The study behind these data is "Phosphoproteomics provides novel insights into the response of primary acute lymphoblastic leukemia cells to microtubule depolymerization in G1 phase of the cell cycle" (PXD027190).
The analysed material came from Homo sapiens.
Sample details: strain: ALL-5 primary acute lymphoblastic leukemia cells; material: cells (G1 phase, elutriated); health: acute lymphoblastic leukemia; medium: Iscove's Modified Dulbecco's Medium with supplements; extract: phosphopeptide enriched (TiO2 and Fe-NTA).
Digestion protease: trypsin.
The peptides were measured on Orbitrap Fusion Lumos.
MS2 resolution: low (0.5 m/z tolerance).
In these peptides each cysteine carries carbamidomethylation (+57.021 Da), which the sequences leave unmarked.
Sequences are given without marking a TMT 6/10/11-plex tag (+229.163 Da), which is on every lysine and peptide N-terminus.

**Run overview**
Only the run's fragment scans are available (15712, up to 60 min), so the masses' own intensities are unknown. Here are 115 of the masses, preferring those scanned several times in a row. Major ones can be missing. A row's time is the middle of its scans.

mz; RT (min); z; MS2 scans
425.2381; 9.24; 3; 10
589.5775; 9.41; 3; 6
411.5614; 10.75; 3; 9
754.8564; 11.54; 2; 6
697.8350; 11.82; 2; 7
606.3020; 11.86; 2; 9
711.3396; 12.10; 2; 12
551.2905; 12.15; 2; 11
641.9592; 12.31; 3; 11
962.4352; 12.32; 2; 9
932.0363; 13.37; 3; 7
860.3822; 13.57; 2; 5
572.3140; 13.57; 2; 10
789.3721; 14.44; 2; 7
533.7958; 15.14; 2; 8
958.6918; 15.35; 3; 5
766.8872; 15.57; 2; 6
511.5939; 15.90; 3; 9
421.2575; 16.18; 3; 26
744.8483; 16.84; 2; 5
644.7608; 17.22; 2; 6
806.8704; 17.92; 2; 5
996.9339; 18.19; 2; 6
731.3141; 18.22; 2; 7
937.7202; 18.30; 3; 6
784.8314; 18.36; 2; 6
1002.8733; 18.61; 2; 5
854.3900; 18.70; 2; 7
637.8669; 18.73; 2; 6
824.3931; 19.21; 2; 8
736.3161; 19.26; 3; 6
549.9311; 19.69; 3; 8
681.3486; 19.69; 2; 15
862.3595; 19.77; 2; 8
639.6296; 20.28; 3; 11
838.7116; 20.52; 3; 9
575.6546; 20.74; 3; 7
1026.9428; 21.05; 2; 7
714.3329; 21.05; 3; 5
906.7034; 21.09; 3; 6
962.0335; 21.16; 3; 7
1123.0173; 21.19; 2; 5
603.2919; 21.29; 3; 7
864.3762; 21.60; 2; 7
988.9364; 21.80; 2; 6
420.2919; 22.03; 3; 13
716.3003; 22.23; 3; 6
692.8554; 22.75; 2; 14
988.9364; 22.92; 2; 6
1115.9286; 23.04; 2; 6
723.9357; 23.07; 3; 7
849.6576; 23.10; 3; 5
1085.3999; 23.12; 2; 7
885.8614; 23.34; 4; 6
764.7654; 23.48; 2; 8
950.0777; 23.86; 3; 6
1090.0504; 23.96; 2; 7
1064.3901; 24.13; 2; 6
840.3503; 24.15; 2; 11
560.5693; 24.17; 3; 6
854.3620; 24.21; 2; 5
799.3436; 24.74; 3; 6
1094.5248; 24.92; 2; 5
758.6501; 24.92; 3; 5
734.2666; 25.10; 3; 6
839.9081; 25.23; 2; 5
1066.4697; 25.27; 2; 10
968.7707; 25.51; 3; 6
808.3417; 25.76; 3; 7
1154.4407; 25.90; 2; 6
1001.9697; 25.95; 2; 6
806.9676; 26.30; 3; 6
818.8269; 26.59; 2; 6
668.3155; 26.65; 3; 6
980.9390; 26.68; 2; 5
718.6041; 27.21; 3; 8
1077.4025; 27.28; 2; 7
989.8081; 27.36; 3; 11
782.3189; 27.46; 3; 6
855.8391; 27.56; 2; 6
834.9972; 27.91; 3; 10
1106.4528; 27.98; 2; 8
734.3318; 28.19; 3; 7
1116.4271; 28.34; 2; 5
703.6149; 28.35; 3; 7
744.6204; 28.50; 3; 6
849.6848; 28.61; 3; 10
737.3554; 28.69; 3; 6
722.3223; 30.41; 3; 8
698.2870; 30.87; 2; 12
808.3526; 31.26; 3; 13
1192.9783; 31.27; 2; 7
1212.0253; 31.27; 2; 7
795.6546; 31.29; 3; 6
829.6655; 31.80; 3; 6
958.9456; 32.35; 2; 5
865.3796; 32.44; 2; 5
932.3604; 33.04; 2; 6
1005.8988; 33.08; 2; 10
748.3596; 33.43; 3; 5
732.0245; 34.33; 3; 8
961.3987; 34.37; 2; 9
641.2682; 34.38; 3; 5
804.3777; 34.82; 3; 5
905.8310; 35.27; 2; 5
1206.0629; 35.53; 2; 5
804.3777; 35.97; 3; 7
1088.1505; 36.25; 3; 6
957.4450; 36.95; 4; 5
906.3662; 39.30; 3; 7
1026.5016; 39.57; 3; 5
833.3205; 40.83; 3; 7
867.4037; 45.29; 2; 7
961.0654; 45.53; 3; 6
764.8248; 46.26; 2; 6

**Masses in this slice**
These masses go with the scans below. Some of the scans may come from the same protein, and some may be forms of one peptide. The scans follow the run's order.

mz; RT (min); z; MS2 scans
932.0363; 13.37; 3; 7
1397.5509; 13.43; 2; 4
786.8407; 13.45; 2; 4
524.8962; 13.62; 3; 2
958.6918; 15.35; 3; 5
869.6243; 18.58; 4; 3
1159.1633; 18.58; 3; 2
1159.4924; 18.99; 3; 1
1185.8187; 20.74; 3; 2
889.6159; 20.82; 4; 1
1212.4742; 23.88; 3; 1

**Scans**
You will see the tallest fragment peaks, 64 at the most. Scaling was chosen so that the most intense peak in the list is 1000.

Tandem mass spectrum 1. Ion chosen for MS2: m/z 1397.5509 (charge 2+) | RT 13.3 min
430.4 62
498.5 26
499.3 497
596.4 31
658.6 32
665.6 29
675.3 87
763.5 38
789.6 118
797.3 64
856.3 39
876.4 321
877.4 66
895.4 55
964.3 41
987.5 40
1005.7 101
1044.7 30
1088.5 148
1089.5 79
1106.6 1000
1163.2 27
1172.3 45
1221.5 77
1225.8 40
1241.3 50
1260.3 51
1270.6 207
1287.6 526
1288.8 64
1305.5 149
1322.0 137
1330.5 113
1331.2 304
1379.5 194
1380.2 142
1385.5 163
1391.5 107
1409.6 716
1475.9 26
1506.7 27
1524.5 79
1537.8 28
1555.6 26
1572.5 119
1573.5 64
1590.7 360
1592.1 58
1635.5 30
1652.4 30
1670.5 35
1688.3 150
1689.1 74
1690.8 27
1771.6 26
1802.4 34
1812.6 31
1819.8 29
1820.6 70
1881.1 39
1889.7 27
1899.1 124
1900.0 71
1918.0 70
Proposed peptide: EAS(ph)PSNSCQDSTDTESNNEEQR (0.95)
Protein: DNA-binding protein Ikaros (IKZF1, Q13422)
Assignments:
430.4 b2
499.3 b3-H3PO4
596.4 b4-H3PO4
675.3 y5
789.6 y6
797.3 b6-H3PO4
876.4 y7
895.4 b6
964.3 b7-H2O
987.5 y8-H2O
1005.7 y8
1044.7 b8-H3PO4
1088.5 y9-H2O
1106.6 y9
1221.5 y10
1270.6 b9
1287.6 b10-H3PO4
1305.5 y11-NH3
1385.5 b10
1391.5 y12-H2O
1409.6 y12
1475.9 b12-H3PO4
1506.7 y13-H2O
1524.5 y13
1555.6 b12-H2O
1590.7 b13-H3PO4
1635.5 y14-NH3
1771.6 b14-H2O
1812.6 y15
1820.6 b15-H3PO4

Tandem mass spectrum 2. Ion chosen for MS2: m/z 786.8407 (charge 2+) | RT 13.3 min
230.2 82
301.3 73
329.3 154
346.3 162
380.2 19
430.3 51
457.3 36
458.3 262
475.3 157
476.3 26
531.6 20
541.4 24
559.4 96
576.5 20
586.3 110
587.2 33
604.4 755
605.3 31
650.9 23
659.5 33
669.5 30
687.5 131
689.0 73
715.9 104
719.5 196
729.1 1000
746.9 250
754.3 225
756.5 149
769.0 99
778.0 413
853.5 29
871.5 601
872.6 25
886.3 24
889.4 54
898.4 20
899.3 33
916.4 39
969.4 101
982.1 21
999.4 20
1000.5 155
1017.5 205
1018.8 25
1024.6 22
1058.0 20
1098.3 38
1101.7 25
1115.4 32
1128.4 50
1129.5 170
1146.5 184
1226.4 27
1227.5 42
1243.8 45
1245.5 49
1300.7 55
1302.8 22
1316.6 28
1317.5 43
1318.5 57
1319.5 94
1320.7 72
Proposed peptide: VETQS(ph)DEENGR (0.99)
Protein: DNA-binding protein Ikaros (IKZF1, Q13422)
Assignments:
301.3 a1
329.3 b1
346.3 y3
430.3 a2
457.3 y4-H2O
458.3 b2
475.3 y4
476.3 y4 M+1
541.4 b3-H2O
559.4 b3
586.3 y5-H2O
587.2 y5-H2O M+1
604.4 y5
605.3 y5 M+1
659.5 a4
669.5 b4-H2O
687.5 b4
719.5 y6
756.5 b5-H3PO4
778.0 precursor-H2O^2+
871.5 b6-H3PO4
872.6 b6-H3PO4 M+1
886.3 y7
916.4 y8-H3PO4
969.4 b6
1000.5 b7-H3PO4
1017.5 y9-H3PO4
1115.4 y9
1129.5 b8-H3PO4
1146.5 y10-H3PO4
1243.8 b9-H3PO4
1300.7 b10-H3PO4

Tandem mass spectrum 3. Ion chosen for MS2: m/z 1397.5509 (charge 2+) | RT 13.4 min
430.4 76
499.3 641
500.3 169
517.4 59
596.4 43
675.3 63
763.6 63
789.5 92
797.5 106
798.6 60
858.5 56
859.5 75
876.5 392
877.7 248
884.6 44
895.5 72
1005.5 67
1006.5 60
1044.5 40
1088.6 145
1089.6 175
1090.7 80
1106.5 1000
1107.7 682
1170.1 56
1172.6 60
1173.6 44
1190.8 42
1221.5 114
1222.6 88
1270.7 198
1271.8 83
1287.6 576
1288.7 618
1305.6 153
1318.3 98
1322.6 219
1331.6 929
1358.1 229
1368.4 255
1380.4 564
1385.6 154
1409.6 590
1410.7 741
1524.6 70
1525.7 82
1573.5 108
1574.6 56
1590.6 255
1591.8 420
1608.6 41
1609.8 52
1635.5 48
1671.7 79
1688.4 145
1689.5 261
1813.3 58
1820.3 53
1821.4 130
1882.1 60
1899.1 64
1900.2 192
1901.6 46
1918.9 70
The same precursor as scan 1 and at about the same time. Shared peaks include scan 1's y5, y6, y7, y8, y9, y10, y12 and y13.
Proposed peptide: EAS(ph)PSNSCQDSTDTESNNEEQR (0.65); else EASPS(ph)NSCQDSTDTESNNEEQR (0.15); else EASPSNS(ph)CQDSTDTESNNEEQR (0.15)
Protein: DNA-binding protein Ikaros (IKZF1, Q13422)
Assignments for the leading candidate:
430.4 b2
499.3 b3-H3PO4
500.3 b3-H3PO4 M+1
596.4 b4-H3PO4
675.3 y5
789.5 y6
797.5 b6-H3PO4
798.6 b6-H3PO4 M+1
858.5 y7-H2O
859.5 y7-NH3
876.5 y7
877.7 y7 M+1
884.6 b7-H3PO4
895.5 b6
1005.5 y8
1044.5 b8-H3PO4
1088.6 y9-H2O
1106.5 y9
1107.7 y9 M+1
1172.6 b9-H3PO4
1173.6 b9-H3PO4 M+1
1221.5 y10
1222.6 y10 M+1
1270.7 b9
1271.8 b9 M+1
1287.6 b10-H3PO4
1305.6 y11-NH3
1322.6 y11
1368.4 b10-NH3
1385.6 b10
1409.6 y12
1524.6 y13
1525.7 y13 M+1
1590.6 b13-H3PO4
1671.7 b13-NH3
1901.6 b15-NH3
1918.9 b15

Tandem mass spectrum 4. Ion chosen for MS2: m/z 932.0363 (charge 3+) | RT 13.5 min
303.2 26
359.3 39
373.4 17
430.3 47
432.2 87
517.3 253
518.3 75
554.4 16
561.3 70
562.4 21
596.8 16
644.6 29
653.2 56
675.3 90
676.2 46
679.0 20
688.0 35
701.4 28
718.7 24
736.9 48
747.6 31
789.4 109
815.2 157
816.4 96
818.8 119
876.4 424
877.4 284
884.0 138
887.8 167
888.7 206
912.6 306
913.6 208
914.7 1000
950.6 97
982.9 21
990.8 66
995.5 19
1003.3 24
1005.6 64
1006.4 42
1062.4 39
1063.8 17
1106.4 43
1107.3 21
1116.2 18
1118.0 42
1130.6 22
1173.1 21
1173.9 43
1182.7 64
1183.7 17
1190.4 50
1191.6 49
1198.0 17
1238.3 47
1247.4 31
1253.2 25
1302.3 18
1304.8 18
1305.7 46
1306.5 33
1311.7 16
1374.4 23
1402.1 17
Same neutral mass as scan 1, at another charge and at about the same time. A modification may sit on another residue here, which would move the fragments between the two sites. Shared peaks include that scan's b2, y5, y6, y7 and y9.
Proposed peptide: EASPSNSCQDS(ph)TDTESNNEEQR (0.80); else EASPSNSCQDST(ph)DTESNNEEQR (0.10)
Protein: DNA-binding protein Ikaros (IKZF1, Q13422)
Assignments for the leading candidate:
303.2 y2
359.3 b1
430.3 b2
432.2 y3
517.3 b3
518.3 b3 M+1
561.3 y4
562.4 y4 M+1
675.3 y5
676.2 y5 M+1
688.0 b11-H3PO4^2+
701.4 b5
789.4 y6
876.4 y7
877.4 y7 M+1
1062.4 b8
1106.4 y9
1107.3 y9 M+1
1130.6 y19-H2O^2+
1173.1 b19-H2O^2+
1305.7 b10

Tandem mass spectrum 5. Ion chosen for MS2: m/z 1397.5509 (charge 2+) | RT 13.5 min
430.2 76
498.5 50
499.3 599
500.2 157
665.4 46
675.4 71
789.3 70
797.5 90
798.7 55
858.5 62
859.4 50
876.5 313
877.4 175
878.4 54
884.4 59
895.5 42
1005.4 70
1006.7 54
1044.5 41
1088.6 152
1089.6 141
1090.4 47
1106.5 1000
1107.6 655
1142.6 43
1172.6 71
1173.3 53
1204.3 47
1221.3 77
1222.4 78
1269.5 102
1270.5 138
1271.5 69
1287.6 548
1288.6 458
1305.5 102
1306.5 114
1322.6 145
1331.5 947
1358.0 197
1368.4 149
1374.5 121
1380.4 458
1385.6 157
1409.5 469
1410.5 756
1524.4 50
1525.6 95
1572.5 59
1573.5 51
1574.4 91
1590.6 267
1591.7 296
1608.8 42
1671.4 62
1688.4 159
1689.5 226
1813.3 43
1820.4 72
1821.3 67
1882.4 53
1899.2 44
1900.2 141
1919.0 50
Same precursor as scan 1 and at about the same time. The peaks in common include that scan's b9, b10, y5, y6, y7, y8, y9 and y12.
Proposed peptide: EAS(ph)PSNSCQDSTDTESNNEEQR (0.95); else EASPS(ph)NSCQDSTDTESNNEEQR (0.05)
Protein: DNA-binding protein Ikaros (IKZF1, Q13422)
Assignments for the leading candidate:
430.2 b2
499.3 b3-H3PO4
500.2 b3-H3PO4 M+1
675.4 y5
789.3 y6
797.5 b6-H3PO4
798.7 b6-H3PO4 M+1
858.5 y7-H2O
876.5 y7
884.4 b7-H3PO4
895.5 b6
1005.4 y8
1044.5 b8-H3PO4
1088.6 y9-H2O
1106.5 y9
1107.6 y9 M+1
1142.6 b8
1172.6 b9-H3PO4
1270.5 b9
1271.5 b9 M+1
1287.6 b10-H3PO4
1288.6 b10-H3PO4 M+1
1305.5 y11-NH3
1322.6 y11
1385.6 b10
1409.5 y12
1590.6 b13-H3PO4
1591.7 b13-H3PO4 M+1

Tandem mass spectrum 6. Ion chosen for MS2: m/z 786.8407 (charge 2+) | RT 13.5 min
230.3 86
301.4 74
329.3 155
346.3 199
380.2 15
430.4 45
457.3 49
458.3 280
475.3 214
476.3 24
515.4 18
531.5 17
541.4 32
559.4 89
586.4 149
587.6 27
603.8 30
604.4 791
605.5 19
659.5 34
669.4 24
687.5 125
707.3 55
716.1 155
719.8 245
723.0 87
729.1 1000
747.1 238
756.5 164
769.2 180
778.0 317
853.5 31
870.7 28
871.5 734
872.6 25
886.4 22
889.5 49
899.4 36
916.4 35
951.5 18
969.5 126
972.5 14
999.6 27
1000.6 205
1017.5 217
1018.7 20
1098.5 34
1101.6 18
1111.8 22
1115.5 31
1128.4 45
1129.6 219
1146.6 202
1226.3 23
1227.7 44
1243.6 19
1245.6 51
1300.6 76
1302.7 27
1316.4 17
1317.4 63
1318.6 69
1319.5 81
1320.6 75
Same precursor as scan 2 and at about the same time. Recurring here: that scan's b3, b4, b6, y3, y4, y5, y7 and y9.
Proposed peptide: VETQS(ph)DEENGR (0.99)
Protein: DNA-binding protein Ikaros (IKZF1, Q13422)
Assignments:
301.4 a1
329.3 b1
346.3 y3
430.4 a2
457.3 y4-H2O
458.3 b2
475.3 y4
476.3 y4 M+1
531.5 a3
541.4 b3-H2O
559.4 b3
586.4 y5-H2O
587.6 y5-H2O M+1
604.4 y5
605.5 y5 M+1
659.5 a4
669.4 b4-H2O
687.5 b4
756.5 b5-H3PO4
778.0 precursor-H2O^2+
871.5 b6-H3PO4
872.6 b6-H3PO4 M+1
886.4 y7
916.4 y8-H3PO4
951.5 b6-H2O
969.5 b6
1000.6 b7-H3PO4
1017.5 y9-H3PO4
1018.7 y9-H3PO4 M+1
1115.5 y9
1129.6 b8-H3PO4
1146.6 y10-H3PO4
1227.7 b8
1243.6 b9-H3PO4
1300.6 b10-H3PO4

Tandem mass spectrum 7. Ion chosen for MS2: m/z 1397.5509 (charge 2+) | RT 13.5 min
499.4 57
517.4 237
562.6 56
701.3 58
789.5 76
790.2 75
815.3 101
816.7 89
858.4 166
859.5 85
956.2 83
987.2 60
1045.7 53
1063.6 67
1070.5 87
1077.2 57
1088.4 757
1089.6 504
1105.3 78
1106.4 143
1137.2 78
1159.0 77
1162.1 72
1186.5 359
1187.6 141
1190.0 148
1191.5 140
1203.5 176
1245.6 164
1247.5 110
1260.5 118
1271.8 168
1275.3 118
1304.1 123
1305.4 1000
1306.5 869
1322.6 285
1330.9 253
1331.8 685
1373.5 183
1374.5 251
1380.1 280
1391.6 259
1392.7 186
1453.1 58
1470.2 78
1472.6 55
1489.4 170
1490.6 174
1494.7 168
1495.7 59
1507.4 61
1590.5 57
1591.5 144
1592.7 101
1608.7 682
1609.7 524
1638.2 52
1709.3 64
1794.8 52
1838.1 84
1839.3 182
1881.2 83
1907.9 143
Proposed peptide: EASPSNSCQDSTDTES(ph)NNEEQR (0.98)
Protein: DNA-binding protein Ikaros (IKZF1, Q13422)
Assignments:
499.4 b3-H2O
517.4 b3
701.3 b5
789.5 y6
815.3 b6
858.4 y7-H3PO4
859.5 y7-H3PO4 M+1
956.2 y7
987.2 y8-H3PO4
1045.7 b8-NH3
1088.4 y9-H3PO4
1089.6 y9-H3PO4 M+1
1186.5 y9
1187.6 y9 M+1
1203.5 y10-H3PO4
1305.4 b10
1306.5 b10 M+1
1374.5 b11-H2O
1391.6 y12-H3PO4
1472.6 y12-NH3
1489.4 y12
1490.6 y12 M+1
1608.7 b13
1609.7 b13 M+1
1794.8 y15-H3PO4
1907.9 b16-H3PO4

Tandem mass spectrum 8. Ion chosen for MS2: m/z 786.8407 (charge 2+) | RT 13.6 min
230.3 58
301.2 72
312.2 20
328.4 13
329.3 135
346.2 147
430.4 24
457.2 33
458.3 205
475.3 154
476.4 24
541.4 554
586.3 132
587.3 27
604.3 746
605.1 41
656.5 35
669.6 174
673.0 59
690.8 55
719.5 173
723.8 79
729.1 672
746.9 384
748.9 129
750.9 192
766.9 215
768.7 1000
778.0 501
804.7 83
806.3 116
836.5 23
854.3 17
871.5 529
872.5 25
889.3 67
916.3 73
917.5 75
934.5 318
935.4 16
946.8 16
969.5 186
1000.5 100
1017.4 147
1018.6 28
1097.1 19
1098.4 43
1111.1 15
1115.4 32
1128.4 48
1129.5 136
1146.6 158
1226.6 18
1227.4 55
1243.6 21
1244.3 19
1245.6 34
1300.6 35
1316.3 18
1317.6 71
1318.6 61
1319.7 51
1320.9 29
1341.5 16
The same precursor as scan 2 and at about the same time. A modification may sit on another residue here, which would move the fragments between the two sites. The peaks in common include scan 2's b1, b2, b6, y3, y4, y5, y6 and y9.
Proposed peptide: VET(ph)QSDEENGR (0.99)
Protein: DNA-binding protein Ikaros (IKZF1, Q13422)
Assignments:
301.2 a1
329.3 b1
346.2 y3
430.4 a2
457.2 y4-H2O
458.3 b2
475.3 y4
476.4 y4 M+1
541.4 b3-H3PO4
586.3 y5-H2O
604.3 y5
605.1 y5 M+1
719.5 y6
778.0 precursor-H2O^2+
806.3 y7
836.5 b5-H2O
871.5 b6-H3PO4
872.5 b6-H3PO4 M+1
916.3 y8-H2O
917.5 y8-NH3
934.5 y8
935.4 y8 M+1
969.5 b6
1000.5 b7-H3PO4
1017.4 y9-H3PO4
1018.6 y9-H3PO4 M+1
1115.4 y9
1129.5 b8-H3PO4
1146.6 y10-H3PO4
1243.6 b9-H3PO4
1300.6 b10-H3PO4
1341.5 b9

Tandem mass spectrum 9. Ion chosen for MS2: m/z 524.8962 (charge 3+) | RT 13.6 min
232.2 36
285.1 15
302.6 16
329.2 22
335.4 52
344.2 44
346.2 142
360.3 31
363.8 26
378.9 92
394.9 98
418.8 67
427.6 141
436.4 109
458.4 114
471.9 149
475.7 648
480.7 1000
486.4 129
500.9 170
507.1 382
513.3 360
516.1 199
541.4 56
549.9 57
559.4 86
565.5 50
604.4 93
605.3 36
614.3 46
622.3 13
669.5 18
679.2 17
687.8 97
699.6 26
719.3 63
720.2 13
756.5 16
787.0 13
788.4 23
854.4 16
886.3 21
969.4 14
The same neutral mass as scan 2, at another charge and at about the same time. Recurring here: scan 2's b2, b3, y3, y5, y6 and y7.
Proposed peptide: VETQS(ph)DEENGR (0.95)
Protein: DNA-binding protein Ikaros (IKZF1, Q13422)
Assignments:
232.2 y2
346.2 y3
360.3 y6^2+
378.9 b5-H3PO4^2+
394.9 y7-H3PO4^2+
418.8 b5-H2O^2+
427.6 b5^2+
436.4 b6-H3PO4^2+
458.4 b2
500.9 b7-H3PO4^2+
559.4 b3
565.5 b8-H3PO4^2+
604.4 y5
605.3 y5 M+1
719.3 y6
720.2 y6 M+1
756.5 b5-H3PO4
788.4 y7-H3PO4
886.3 y7

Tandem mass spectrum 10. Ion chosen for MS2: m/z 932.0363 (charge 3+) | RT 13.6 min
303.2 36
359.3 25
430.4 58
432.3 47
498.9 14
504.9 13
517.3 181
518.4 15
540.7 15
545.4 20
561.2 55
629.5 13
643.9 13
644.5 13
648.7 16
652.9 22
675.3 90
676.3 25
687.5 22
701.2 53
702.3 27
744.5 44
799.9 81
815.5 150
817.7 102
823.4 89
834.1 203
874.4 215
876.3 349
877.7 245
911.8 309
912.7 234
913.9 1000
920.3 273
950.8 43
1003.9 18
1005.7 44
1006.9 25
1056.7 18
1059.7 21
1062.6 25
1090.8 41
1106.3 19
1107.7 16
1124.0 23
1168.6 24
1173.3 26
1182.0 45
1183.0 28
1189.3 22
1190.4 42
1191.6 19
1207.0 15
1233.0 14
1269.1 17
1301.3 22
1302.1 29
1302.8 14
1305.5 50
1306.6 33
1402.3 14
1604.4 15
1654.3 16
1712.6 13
The same neutral mass as scan 1, at another charge and at about the same time. A modification may sit on another residue here, which would move the fragments between the two sites. The peaks in common include scan 1's b2, y5, y7 and y8.
Proposed peptide: EASPSNSCQDS(ph)TDTESNNEEQR (0.60); else EASPSNSCQDST(ph)DTESNNEEQR (0.20); else EASPSNSCQDSTDT(ph)ESNNEEQR (0.15)
Protein: DNA-binding protein Ikaros (IKZF1, Q13422)
Assignments for the leading candidate:
303.2 y2
359.3 b1
430.4 b2
432.3 y3
517.3 b3
518.4 b3 M+1
561.2 y4
652.9 y11-H2O^2+
675.3 y5
676.3 y5 M+1
815.5 b6
817.7 y14-H3PO4^2+
874.4 a7
876.3 y7
950.8 b15-H2O^2+
1005.7 y8
1062.6 b8
1182.0 b19^2+
1190.4 b9
1191.6 b9 M+1
1305.5 b10
1306.6 b10 M+1

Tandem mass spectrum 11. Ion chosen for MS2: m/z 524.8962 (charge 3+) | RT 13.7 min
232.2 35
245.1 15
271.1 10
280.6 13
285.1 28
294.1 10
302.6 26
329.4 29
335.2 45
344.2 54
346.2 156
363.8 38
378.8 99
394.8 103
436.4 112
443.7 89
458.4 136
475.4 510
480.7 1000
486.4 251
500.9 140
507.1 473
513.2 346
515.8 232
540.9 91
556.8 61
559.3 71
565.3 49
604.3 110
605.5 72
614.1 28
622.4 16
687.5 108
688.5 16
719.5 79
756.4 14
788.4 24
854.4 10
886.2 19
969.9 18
The same precursor as scan 9 and at about the same time. Shared peaks include that scan's b2, b3, y2, y3, y5 and y6.
Proposed peptide: VETQS(ph)DEENGR (0.98)
Protein: DNA-binding protein Ikaros (IKZF1, Q13422)
Assignments:
232.2 y2
302.6 y5^2+
329.4 b1
346.2 y3
378.8 b5-H3PO4^2+
394.8 y7-H3PO4^2+
436.4 b6-H3PO4^2+
443.7 y7^2+
458.4 b2
475.4 y4
500.9 b7-H3PO4^2+
540.9 b7-H2O^2+
559.3 b3
565.3 b8-H3PO4^2+
604.3 y5
687.5 b4
688.5 b4 M+1
719.5 y6
756.4 b5-H3PO4
788.4 y7-H3PO4
854.4 b5

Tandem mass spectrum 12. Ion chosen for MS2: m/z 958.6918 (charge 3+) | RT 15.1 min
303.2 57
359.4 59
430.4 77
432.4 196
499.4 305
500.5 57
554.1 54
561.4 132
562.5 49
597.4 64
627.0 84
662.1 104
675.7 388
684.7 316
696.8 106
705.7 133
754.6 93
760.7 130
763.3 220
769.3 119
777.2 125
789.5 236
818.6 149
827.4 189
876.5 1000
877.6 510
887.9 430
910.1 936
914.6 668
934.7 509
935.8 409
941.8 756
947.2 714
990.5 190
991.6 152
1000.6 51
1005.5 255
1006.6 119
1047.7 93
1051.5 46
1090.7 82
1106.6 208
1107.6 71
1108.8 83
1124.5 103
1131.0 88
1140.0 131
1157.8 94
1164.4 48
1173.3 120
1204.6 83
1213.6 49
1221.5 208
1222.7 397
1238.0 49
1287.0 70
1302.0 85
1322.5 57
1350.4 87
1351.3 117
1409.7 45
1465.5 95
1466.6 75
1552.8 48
Proposed peptide: EAS(ph)PSNS(ph)CQDSTDTESNNEEQR (0.50); else EAS(ph)PS(ph)NSCQDSTDTESNNEEQR (0.35); else EAS(ph)PSNSCQDS(ph)TDTESNNEEQR (0.10)
Protein: DNA-binding protein Ikaros (IKZF1, Q13422)
Assignments for the leading candidate:
303.2 y2
359.4 b1
430.4 b2
432.4 y3
499.4 b3-H3PO4
500.5 b3-H3PO4 M+1
554.1 y9^2+
561.4 y4
562.5 y4 M+1
597.4 b3
662.1 y11^2+
675.7 y5
705.7 y12^2+
763.3 y13^2+ or b5-H2O
777.2 b11^2+
789.5 y6
876.5 y7
877.6 y7 M+1
941.8 y16-H3PO4^2+
990.5 y16^2+
1005.5 y8
1006.6 y8 M+1
1047.7 y17^2+
1051.5 b17-H3PO4^2+
1090.7 y19-H3PO4^2+ or y18^2+
1106.6 y9
1107.6 y9 M+1
1108.8 b18-H3PO4^2+
1124.5 b8-H3PO4
1157.8 b18^2+
1173.3 b19-H3PO4^2+
1204.6 y10-NH3 or b8-H2O
1221.5 y10
1350.4 b9 or b21^2+
1409.7 y12
1465.5 b10
1466.6 b10 M+1
1552.8 b11

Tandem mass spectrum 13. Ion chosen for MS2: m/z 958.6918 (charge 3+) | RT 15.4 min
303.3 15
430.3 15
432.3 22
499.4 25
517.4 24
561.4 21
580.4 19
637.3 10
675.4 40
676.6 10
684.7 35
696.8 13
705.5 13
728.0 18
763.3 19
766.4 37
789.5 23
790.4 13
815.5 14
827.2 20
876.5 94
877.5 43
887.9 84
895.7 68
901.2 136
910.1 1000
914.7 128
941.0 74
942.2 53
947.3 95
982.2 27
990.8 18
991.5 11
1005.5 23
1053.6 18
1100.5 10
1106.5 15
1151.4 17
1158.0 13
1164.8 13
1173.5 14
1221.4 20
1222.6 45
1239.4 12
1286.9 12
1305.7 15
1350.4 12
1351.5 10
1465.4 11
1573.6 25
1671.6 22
Proposed peptide: EAS(ph)PS(ph)NSCQDSTDTESNNEEQR (0.40); else EAS(ph)PSNS(ph)CQDSTDTESNNEEQR (0.20); else EAS(ph)PSNSCQDS(ph)TDTESNNEEQR (0.15); else EASPS(ph)NS(ph)CQDSTDTESNNEEQR (0.10)
Protein: DNA-binding protein Ikaros (IKZF1, Q13422), if the peptide is right
Assignments for the leading candidate:
430.3 b2
432.3 y3
499.4 b3-H3PO4
561.4 y4
675.4 y5
676.6 y5 M+1
789.5 y6
790.4 y6 M+1
876.5 y7
1005.5 y8
1222.6 b8

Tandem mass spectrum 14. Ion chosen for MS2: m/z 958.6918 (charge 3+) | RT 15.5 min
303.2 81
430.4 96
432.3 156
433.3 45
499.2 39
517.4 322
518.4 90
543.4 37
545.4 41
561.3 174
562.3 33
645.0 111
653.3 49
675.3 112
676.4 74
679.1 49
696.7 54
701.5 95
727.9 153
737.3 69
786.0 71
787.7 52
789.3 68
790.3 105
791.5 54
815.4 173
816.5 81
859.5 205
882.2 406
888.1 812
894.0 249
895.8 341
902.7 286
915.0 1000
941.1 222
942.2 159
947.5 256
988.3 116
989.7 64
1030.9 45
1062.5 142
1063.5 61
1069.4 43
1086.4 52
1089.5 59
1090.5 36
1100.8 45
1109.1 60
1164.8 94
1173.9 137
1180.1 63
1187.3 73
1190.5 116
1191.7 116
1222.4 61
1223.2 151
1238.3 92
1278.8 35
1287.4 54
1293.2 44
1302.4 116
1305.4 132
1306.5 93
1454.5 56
Proposed peptide: EASPSNSCQDST(ph)DTES(ph)NNEEQR (0.25); else EASPSNSCQDSTDT(ph)ES(ph)NNEEQR (0.20); else EASPSNSCQDS(ph)TDTES(ph)NNEEQR (0.15); else EASPSNSCQDS(ph)T(ph)DTESNNEEQR (0.15)
Protein: DNA-binding protein Ikaros (IKZF1, Q13422), if the peptide is right
Assignments for the leading candidate:
303.2 y2
430.4 b2
432.3 y3
433.3 y3 M+1
499.2 b3-H2O
517.4 b3
518.4 b3 M+1
561.3 y4
562.3 y4 M+1
675.3 y5
696.7 b11^2+
701.5 b5
789.3 y6
815.4 b6
816.5 b6 M+1
895.8 b14^2+
902.7 b7
1062.5 b8
1063.5 b8 M+1
1173.9 y20-H3PO4^2+
1190.5 b9
1223.2 y20^2+
1305.4 b10
1306.5 b10 M+1

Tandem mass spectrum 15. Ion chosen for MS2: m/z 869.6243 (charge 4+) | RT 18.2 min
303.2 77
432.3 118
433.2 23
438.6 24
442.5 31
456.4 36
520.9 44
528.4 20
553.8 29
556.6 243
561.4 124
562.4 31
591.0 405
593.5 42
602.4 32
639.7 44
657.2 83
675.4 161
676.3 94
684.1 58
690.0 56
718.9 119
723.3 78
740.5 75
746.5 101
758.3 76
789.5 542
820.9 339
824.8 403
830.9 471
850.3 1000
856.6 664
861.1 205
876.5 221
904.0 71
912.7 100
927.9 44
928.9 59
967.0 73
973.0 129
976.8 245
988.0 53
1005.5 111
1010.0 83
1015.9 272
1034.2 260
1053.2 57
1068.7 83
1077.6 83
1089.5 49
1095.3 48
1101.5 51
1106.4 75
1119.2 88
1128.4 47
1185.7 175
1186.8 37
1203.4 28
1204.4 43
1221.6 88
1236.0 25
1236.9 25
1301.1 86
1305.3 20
Against scan 1, this peptide measures about 681.38 Da heavier. Recurring here: that scan's y5, y6, y7, y8 and y10.
Proposed peptide: LVPSEREAS(ph)PSNSCQDSTDTESNNEEQR (0.85); else LVPSEREASPSNS(ph)CQDSTDTESNNEEQR (0.05)
Protein: DNA-binding protein Ikaros (IKZF1, Q13422)
Assignments for the leading candidate:
303.2 y2
432.3 y3
433.2 y3 M+1
442.5 b2
456.4 b6^2+
520.9 b7^2+
553.8 y9^2+
556.6 b8^2+
561.4 y4
562.4 y4 M+1
591.0 b9-H3PO4^2+
639.7 b10-H3PO4^2+
675.4 y5
789.5 y6
876.5 y7
912.7 b14^2+
976.8 b15^2+
1005.5 y8
1034.2 b16^2+
1068.7 b17-H2O^2+
1077.6 b17^2+
1089.5 y9-NH3
1119.2 b18-H2O^2+
1185.7 b19^2+
1221.6 y10
1301.1 b21^2+

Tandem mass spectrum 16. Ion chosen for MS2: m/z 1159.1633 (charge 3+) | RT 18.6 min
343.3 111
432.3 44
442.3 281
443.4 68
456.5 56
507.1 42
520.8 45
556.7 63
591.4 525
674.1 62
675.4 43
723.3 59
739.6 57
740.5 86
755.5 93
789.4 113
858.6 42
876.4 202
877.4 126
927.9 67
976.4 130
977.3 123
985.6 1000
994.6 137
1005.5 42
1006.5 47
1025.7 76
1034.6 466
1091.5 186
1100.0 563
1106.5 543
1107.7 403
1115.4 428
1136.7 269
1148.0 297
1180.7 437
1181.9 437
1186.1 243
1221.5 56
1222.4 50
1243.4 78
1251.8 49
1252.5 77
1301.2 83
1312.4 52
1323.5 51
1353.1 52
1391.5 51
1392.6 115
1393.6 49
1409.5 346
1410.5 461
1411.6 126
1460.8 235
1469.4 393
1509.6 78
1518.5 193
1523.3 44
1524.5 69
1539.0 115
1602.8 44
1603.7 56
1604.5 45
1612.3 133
The same neutral mass as scan 15, at another charge and at about the same time. The peaks in common include that scan's b7^2+, b15^2+, y3, y5, y6, y7, y8 and y10.
Proposed peptide: LVPSEREAS(ph)PSNSCQDSTDTESNNEEQR (0.55); else LVPSEREASPS(ph)NSCQDSTDTESNNEEQR (0.20); else LVPSEREASPSNS(ph)CQDSTDTESNNEEQR (0.20)
Protein: DNA-binding protein Ikaros (IKZF1, Q13422)
Assignments for the leading candidate:
343.3 b1
432.3 y3
442.3 b2
443.4 b2 M+1
456.5 b6^2+
520.8 b7^2+
675.4 y5
755.5 b5
789.4 y6
876.4 y7
877.4 y7 M+1
927.9 b15-H3PO4^2+
976.4 b15^2+
1005.5 y8
1106.5 y9
1107.7 y9 M+1
1136.7 b19-H3PO4^2+
1180.7 b9-H3PO4
1221.5 y10
1222.4 y10 M+1
1251.8 b21-H3PO4^2+
1391.5 y12-H2O
1409.5 y12
1469.4 y25^2+
1518.5 y27-H3PO4^2+
1524.5 y13

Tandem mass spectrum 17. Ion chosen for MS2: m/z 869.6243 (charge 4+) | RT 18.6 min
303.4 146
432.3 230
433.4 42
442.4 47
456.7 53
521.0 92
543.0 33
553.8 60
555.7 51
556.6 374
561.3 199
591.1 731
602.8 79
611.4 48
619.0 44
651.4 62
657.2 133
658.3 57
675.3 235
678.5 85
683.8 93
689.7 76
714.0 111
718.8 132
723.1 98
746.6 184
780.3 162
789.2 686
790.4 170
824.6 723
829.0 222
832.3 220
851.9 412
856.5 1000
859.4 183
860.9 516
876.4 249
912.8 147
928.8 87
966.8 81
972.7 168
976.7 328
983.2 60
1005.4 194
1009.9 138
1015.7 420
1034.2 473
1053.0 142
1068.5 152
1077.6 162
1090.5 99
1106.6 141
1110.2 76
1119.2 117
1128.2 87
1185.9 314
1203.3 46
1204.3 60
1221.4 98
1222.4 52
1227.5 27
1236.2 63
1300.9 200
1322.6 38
Same precursor as scan 15 and at about the same time. The peaks in common include scan 15's b21^2+, y3, y4, y5, y7, y8, y9^2+ and y10.
Proposed peptide: LVPSEREAS(ph)PSNSCQDSTDTESNNEEQR (0.75); else LVPSEREASPSNS(ph)CQDSTDTESNNEEQR (0.10); else LVPSEREASPS(ph)NSCQDSTDTESNNEEQR (0.10)
Protein: DNA-binding protein Ikaros (IKZF1, Q13422)
Assignments for the leading candidate:
432.3 y3
433.4 y3 M+1
442.4 b2
521.0 b7^2+
553.8 y9^2+
556.6 b8^2+
561.3 y4
591.1 b9-H3PO4^2+
611.4 y10^2+
675.3 y5
789.2 y6 or b12^2+
859.4 y7-NH3
876.4 y7
912.8 b14^2+
976.7 b15^2+
1005.4 y8
1034.2 b16^2+
1068.5 b17-H2O^2+
1077.6 b17^2+
1090.5 y19-H2O^2+
1106.6 y9
1119.2 b18-H2O^2+
1128.2 b18^2+
1185.9 b19^2+
1221.4 y10
1222.4 y10 M+1
1236.2 b20^2+
1300.9 b21^2+
1322.6 y11

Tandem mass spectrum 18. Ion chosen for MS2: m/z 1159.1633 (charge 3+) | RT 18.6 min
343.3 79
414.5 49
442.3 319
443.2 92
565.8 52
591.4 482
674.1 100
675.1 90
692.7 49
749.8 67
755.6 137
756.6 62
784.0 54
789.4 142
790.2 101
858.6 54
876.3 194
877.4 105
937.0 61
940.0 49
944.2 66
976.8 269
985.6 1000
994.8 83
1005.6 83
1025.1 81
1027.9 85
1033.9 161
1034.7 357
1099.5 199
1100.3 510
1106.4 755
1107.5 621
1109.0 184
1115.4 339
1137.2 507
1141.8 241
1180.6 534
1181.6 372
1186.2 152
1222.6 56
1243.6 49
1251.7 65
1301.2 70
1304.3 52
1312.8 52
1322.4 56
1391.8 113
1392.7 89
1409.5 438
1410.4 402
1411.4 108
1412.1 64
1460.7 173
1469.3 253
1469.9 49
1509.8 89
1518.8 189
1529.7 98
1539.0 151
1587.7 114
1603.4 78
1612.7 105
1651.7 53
The same neutral mass as scan 15, at another charge and at about the same time. Shared peaks include scan 15's b2, b15^2+, b16^2+, y6 and y7.
Proposed peptide: LVPSEREAS(ph)PSNSCQDSTDTESNNEEQR (0.65); else LVPSEREASPSNS(ph)CQDSTDTESNNEEQR (0.10); else LVPSEREASPS(ph)NSCQDSTDTESNNEEQR (0.10)
Protein: DNA-binding protein Ikaros (IKZF1, Q13422)
Assignments for the leading candidate:
343.3 b1
442.3 b2
443.2 b2 M+1
789.4 y6
876.3 y7
877.4 y7 M+1
976.8 b15^2+
1025.1 b16-H2O^2+
1033.9 b16^2+
1099.5 y19^2+
1106.4 y9
1107.5 y9 M+1
1180.6 b9-H3PO4
1181.6 b9-H3PO4 M+1
1251.7 b21-H3PO4^2+
1322.4 y11
1409.5 y12
1410.4 y12 M+1
1469.3 y25^2+

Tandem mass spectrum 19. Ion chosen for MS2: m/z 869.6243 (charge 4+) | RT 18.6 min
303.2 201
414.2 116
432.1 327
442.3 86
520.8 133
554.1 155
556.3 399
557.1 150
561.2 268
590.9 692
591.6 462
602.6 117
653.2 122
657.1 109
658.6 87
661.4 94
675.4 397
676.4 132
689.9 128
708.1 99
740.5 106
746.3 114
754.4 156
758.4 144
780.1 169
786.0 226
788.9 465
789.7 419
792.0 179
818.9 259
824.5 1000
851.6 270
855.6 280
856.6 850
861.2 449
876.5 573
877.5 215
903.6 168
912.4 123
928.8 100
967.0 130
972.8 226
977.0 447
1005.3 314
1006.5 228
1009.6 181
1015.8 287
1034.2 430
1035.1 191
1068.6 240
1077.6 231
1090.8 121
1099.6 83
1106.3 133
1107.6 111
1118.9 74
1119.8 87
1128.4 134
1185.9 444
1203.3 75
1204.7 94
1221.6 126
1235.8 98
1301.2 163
Same precursor as scan 15 and at about the same time. Recurring here: that scan's b19^2+, y2, y3, y4, y5, y7, y8 and y10.
Proposed peptide: LVPSEREAS(ph)PSNSCQDSTDTESNNEEQR (0.90)
Protein: DNA-binding protein Ikaros (IKZF1, Q13422)
Assignments:
303.2 y2
414.2 a2 or y3-H2O
432.1 y3
442.3 b2
520.8 b7^2+
556.3 b8^2+
561.2 y4
590.9 b9-H3PO4^2+
675.4 y5
676.4 y5 M+1
788.9 b12^2+
876.5 y7
877.5 y7 M+1
912.4 b14^2+
1005.3 y8
1006.5 y8 M+1
1034.2 b16^2+
1077.6 b17^2+
1099.6 y19^2+
1106.3 y9
1118.9 b18-H2O^2+
1128.4 b18^2+
1185.9 b19^2+
1203.3 y10-H2O
1221.6 y10

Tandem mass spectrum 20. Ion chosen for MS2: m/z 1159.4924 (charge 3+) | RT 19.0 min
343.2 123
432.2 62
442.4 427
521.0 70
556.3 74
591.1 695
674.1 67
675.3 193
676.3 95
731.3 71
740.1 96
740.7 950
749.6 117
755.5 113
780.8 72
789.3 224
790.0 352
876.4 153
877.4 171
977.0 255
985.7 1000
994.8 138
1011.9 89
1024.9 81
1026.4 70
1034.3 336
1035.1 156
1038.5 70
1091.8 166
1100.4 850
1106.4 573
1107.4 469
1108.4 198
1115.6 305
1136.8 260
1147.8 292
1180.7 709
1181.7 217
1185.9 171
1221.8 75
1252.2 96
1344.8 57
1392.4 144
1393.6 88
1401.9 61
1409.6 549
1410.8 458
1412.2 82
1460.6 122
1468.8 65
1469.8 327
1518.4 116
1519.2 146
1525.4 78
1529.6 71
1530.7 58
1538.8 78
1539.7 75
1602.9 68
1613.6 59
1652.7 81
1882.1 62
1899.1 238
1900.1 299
Relative to scan 15, this peptide measures about 0.99 Da heavier. Shared peaks include scan 15's b8^2+, b15^2+, b16^2+, b19^2+, y3, y5, y6 and y7.
Proposed peptide: LVPSEREASPS(ph)N(deam)SCQDSTDTESNNEEQR (0.85)
Protein: DNA-binding protein Ikaros (IKZF1, Q13422)
Assignments:
343.2 b1
432.2 y3
442.4 b2
521.0 b7^2+
556.3 b8^2+
675.3 y5
676.3 y5 M+1
740.7 b12-H3PO4^2+
755.5 b5
789.3 y6
876.4 y7
977.0 b15^2+
985.7 b16-H3PO4^2+
1034.3 b16^2+
1091.8 y18^2+
1106.4 y9
1107.4 y9 M+1
1136.8 b19-H3PO4^2+
1180.7 b9-H2O
1181.7 b9-H2O M+1
1185.9 b19^2+
1252.2 b21-H3PO4^2+
1344.8 b22^2+
1401.9 b23^2+
1409.6 y12
1460.6 y25-H2O^2+
1469.8 y25^2+
1518.4 y26^2+
1538.8 b26-H3PO4^2+
1602.9 b27-H3PO4^2+
1652.7 y14

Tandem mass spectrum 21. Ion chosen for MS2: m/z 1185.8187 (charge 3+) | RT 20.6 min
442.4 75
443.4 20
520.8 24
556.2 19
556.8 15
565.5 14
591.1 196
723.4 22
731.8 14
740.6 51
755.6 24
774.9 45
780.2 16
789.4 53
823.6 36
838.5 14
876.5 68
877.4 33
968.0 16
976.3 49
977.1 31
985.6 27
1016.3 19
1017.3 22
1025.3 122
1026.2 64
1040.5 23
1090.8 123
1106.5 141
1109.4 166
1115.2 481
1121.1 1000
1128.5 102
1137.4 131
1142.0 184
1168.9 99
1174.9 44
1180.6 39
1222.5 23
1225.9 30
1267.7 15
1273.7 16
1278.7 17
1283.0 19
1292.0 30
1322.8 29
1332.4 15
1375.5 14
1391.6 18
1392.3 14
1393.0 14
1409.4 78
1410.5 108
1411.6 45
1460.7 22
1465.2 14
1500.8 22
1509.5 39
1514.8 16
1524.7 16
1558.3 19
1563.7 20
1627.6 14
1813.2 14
Relative to scan 15, this peptide measures about 79.97 Da heavier. Recurring here: that scan's b2, b7^2+, y6 and y7. Moved by the same mass, divided by the ion's charge: scan 15's b19^2+ to 1225.9.
Proposed peptide: LVPSEREAS(ph)PSNS(ph)CQDSTDTESNNEEQR (0.70); else LVPSEREAS(ph)PS(ph)NSCQDSTDTESNNEEQR (0.20)
Protein: DNA-binding protein Ikaros (IKZF1, Q13422)
Assignments for the leading candidate:
442.4 b2
443.4 b2 M+1
520.8 b7^2+
591.1 b9-H3PO4^2+
755.6 b5
789.4 y6
823.6 b13-H3PO4^2+
876.5 y7
877.4 y7 M+1
1025.3 b16-H3PO4^2+
1040.5 b7
1090.8 y18^2+ or y19-H3PO4^2+
1106.5 y9
1109.4 b17-NH3^2+
1180.6 b9-H3PO4
1225.9 b19^2+
1292.0 b21-H3PO4^2+
1409.4 y12
1509.5 y25^2+

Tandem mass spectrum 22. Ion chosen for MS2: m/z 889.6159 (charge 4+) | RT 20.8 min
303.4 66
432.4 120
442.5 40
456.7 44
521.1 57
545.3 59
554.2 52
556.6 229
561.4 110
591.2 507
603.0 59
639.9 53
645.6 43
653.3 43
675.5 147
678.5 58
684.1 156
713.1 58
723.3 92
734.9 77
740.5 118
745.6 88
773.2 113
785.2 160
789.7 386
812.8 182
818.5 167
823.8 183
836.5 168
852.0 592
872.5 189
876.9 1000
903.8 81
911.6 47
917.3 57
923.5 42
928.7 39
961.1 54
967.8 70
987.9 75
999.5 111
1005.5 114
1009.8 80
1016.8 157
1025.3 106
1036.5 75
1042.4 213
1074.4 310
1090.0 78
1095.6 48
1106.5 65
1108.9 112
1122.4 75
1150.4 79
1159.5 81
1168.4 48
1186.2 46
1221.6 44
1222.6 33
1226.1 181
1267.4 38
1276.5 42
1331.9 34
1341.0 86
Proposed peptide: LVPSEREAS(ph)PSNS(ph)CQDSTDTESNNEEQR (0.45); else LVPSEREAS(ph)PS(ph)NSCQDSTDTESNNEEQR (0.45)
Protein: DNA-binding protein Ikaros (IKZF1, Q13422)
Assignments for the leading candidate:
303.4 y2
432.4 y3
442.5 b2
456.7 b6^2+
521.1 b7^2+
556.6 b8^2+
561.4 y4
591.2 b9-H3PO4^2+
675.5 y5
823.8 b13-H3PO4^2+
872.5 b13^2+
903.8 b14-H3PO4^2+
911.6 b6
967.8 b15-H3PO4^2+
1005.5 y8
1016.8 b15^2+
1025.3 b16-H3PO4^2+
1074.4 b16^2+
1106.5 y9
1108.9 b17-H2O^2+
1168.4 b18^2+
1221.6 y10
1222.6 y10 M+1
1267.4 b20-H2O^2+
1331.9 b21-H2O^2+
1341.0 b21^2+

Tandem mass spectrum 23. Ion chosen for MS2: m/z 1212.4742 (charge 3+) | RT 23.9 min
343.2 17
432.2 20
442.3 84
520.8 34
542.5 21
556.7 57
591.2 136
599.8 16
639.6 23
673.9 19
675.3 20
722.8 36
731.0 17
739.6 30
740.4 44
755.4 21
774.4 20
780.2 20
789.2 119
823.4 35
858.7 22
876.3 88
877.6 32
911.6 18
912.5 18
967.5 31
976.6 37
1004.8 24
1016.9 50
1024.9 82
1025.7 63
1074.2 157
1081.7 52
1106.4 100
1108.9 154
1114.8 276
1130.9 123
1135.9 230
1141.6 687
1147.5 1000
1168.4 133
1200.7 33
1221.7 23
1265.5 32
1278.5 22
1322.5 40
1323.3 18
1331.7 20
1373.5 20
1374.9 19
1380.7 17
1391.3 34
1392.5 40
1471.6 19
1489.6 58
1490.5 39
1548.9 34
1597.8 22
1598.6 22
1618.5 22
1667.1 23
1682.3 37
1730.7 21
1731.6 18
Relative to scan 15, the neutral mass is about 159.93 Da heavier. Shared peaks include that scan's b2, b7^2+, y5, y6 and y7. Shifted by that mass, divided by the ion's charge: scan 15's b19^2+ to 1265.5.
Proposed peptide: LVPSEREAS(ph)PS(ph)NSCQDS(ph)TDTESNNEEQR (0.60); else LVPSEREAS(ph)PSNS(ph)CQDS(ph)TDTESNNEEQR (0.15); else LVPSEREAS(ph)PS(ph)NSCQDST(ph)DTESNNEEQR (0.15)
Protein: DNA-binding protein Ikaros (IKZF1, Q13422)
Assignments for the leading candidate:
343.2 b1
442.3 b2
520.8 b7^2+
591.2 b9-H3PO4^2+
675.3 y5
722.8 b11-H3PO4^2+
755.4 b5
789.2 y6
823.4 b13-H3PO4^2+
876.3 y7
911.6 b6
967.5 b15-H3PO4^2+
1016.9 b15^2+
1024.9 b16-H3PO4^2+
1074.2 b16^2+
1106.4 y9
1108.9 b17-H3PO4^2+
1130.9 y18^2+
1265.5 b19^2+
1278.5 b9
1322.5 y11
1323.3 y11 M+1
1331.7 b21-H3PO4^2+
1392.5 y23-H3PO4^2+
1489.6 y12
1490.5 y12 M+1
1618.5 b26-H3PO4^2+
1667.1 b26^2+
1682.3 b27-H3PO4^2+

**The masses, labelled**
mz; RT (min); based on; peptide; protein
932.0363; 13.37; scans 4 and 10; EASPSNSCQDS(ph)TDTESNNEEQR (site uncertain); IKZF1
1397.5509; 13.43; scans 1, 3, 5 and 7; EASPSNSCQDSTDTES(ph)NNEEQR; IKZF1
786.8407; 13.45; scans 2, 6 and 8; VETQS(ph)DEENGR; IKZF1
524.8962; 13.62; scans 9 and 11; VETQS(ph)DEENGR; IKZF1
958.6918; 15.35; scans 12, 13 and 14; EAS(ph)PSNS(ph)CQDSTDTESNNEEQR (site uncertain); IKZF1
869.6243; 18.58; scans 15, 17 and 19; LVPSEREAS(ph)PSNSCQDSTDTESNNEEQR; IKZF1
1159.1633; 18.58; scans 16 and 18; LVPSEREAS(ph)PSNSCQDSTDTESNNEEQR (site uncertain); IKZF1
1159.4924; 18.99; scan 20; LVPSEREASPS(ph)N(deam)SCQDSTDTESNNEEQR; IKZF1
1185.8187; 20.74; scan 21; LVPSEREAS(ph)PSNS(ph)CQDSTDTESNNEEQR (site uncertain); IKZF1
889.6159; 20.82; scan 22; LVPSEREAS(ph)PSNS(ph)CQDSTDTESNNEEQR (site uncertain); IKZF1
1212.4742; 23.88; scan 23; LVPSEREAS(ph)PS(ph)NSCQDS(ph)TDTESNNEEQR (site uncertain); IKZF1

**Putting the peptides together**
- Scans 1, 2, 3, 4, 5, 6, 7, 8, 9, 10, 11, 12, 15, 16, 17, 18, 19, 20, 21, 22 and 23: 3 peptides of DNA-binding protein Ikaros (IKZF1, Q13422). These scans cover residues 59-69 and 381-408 of its 519 residues. Scans 13 and 14 may belong here too.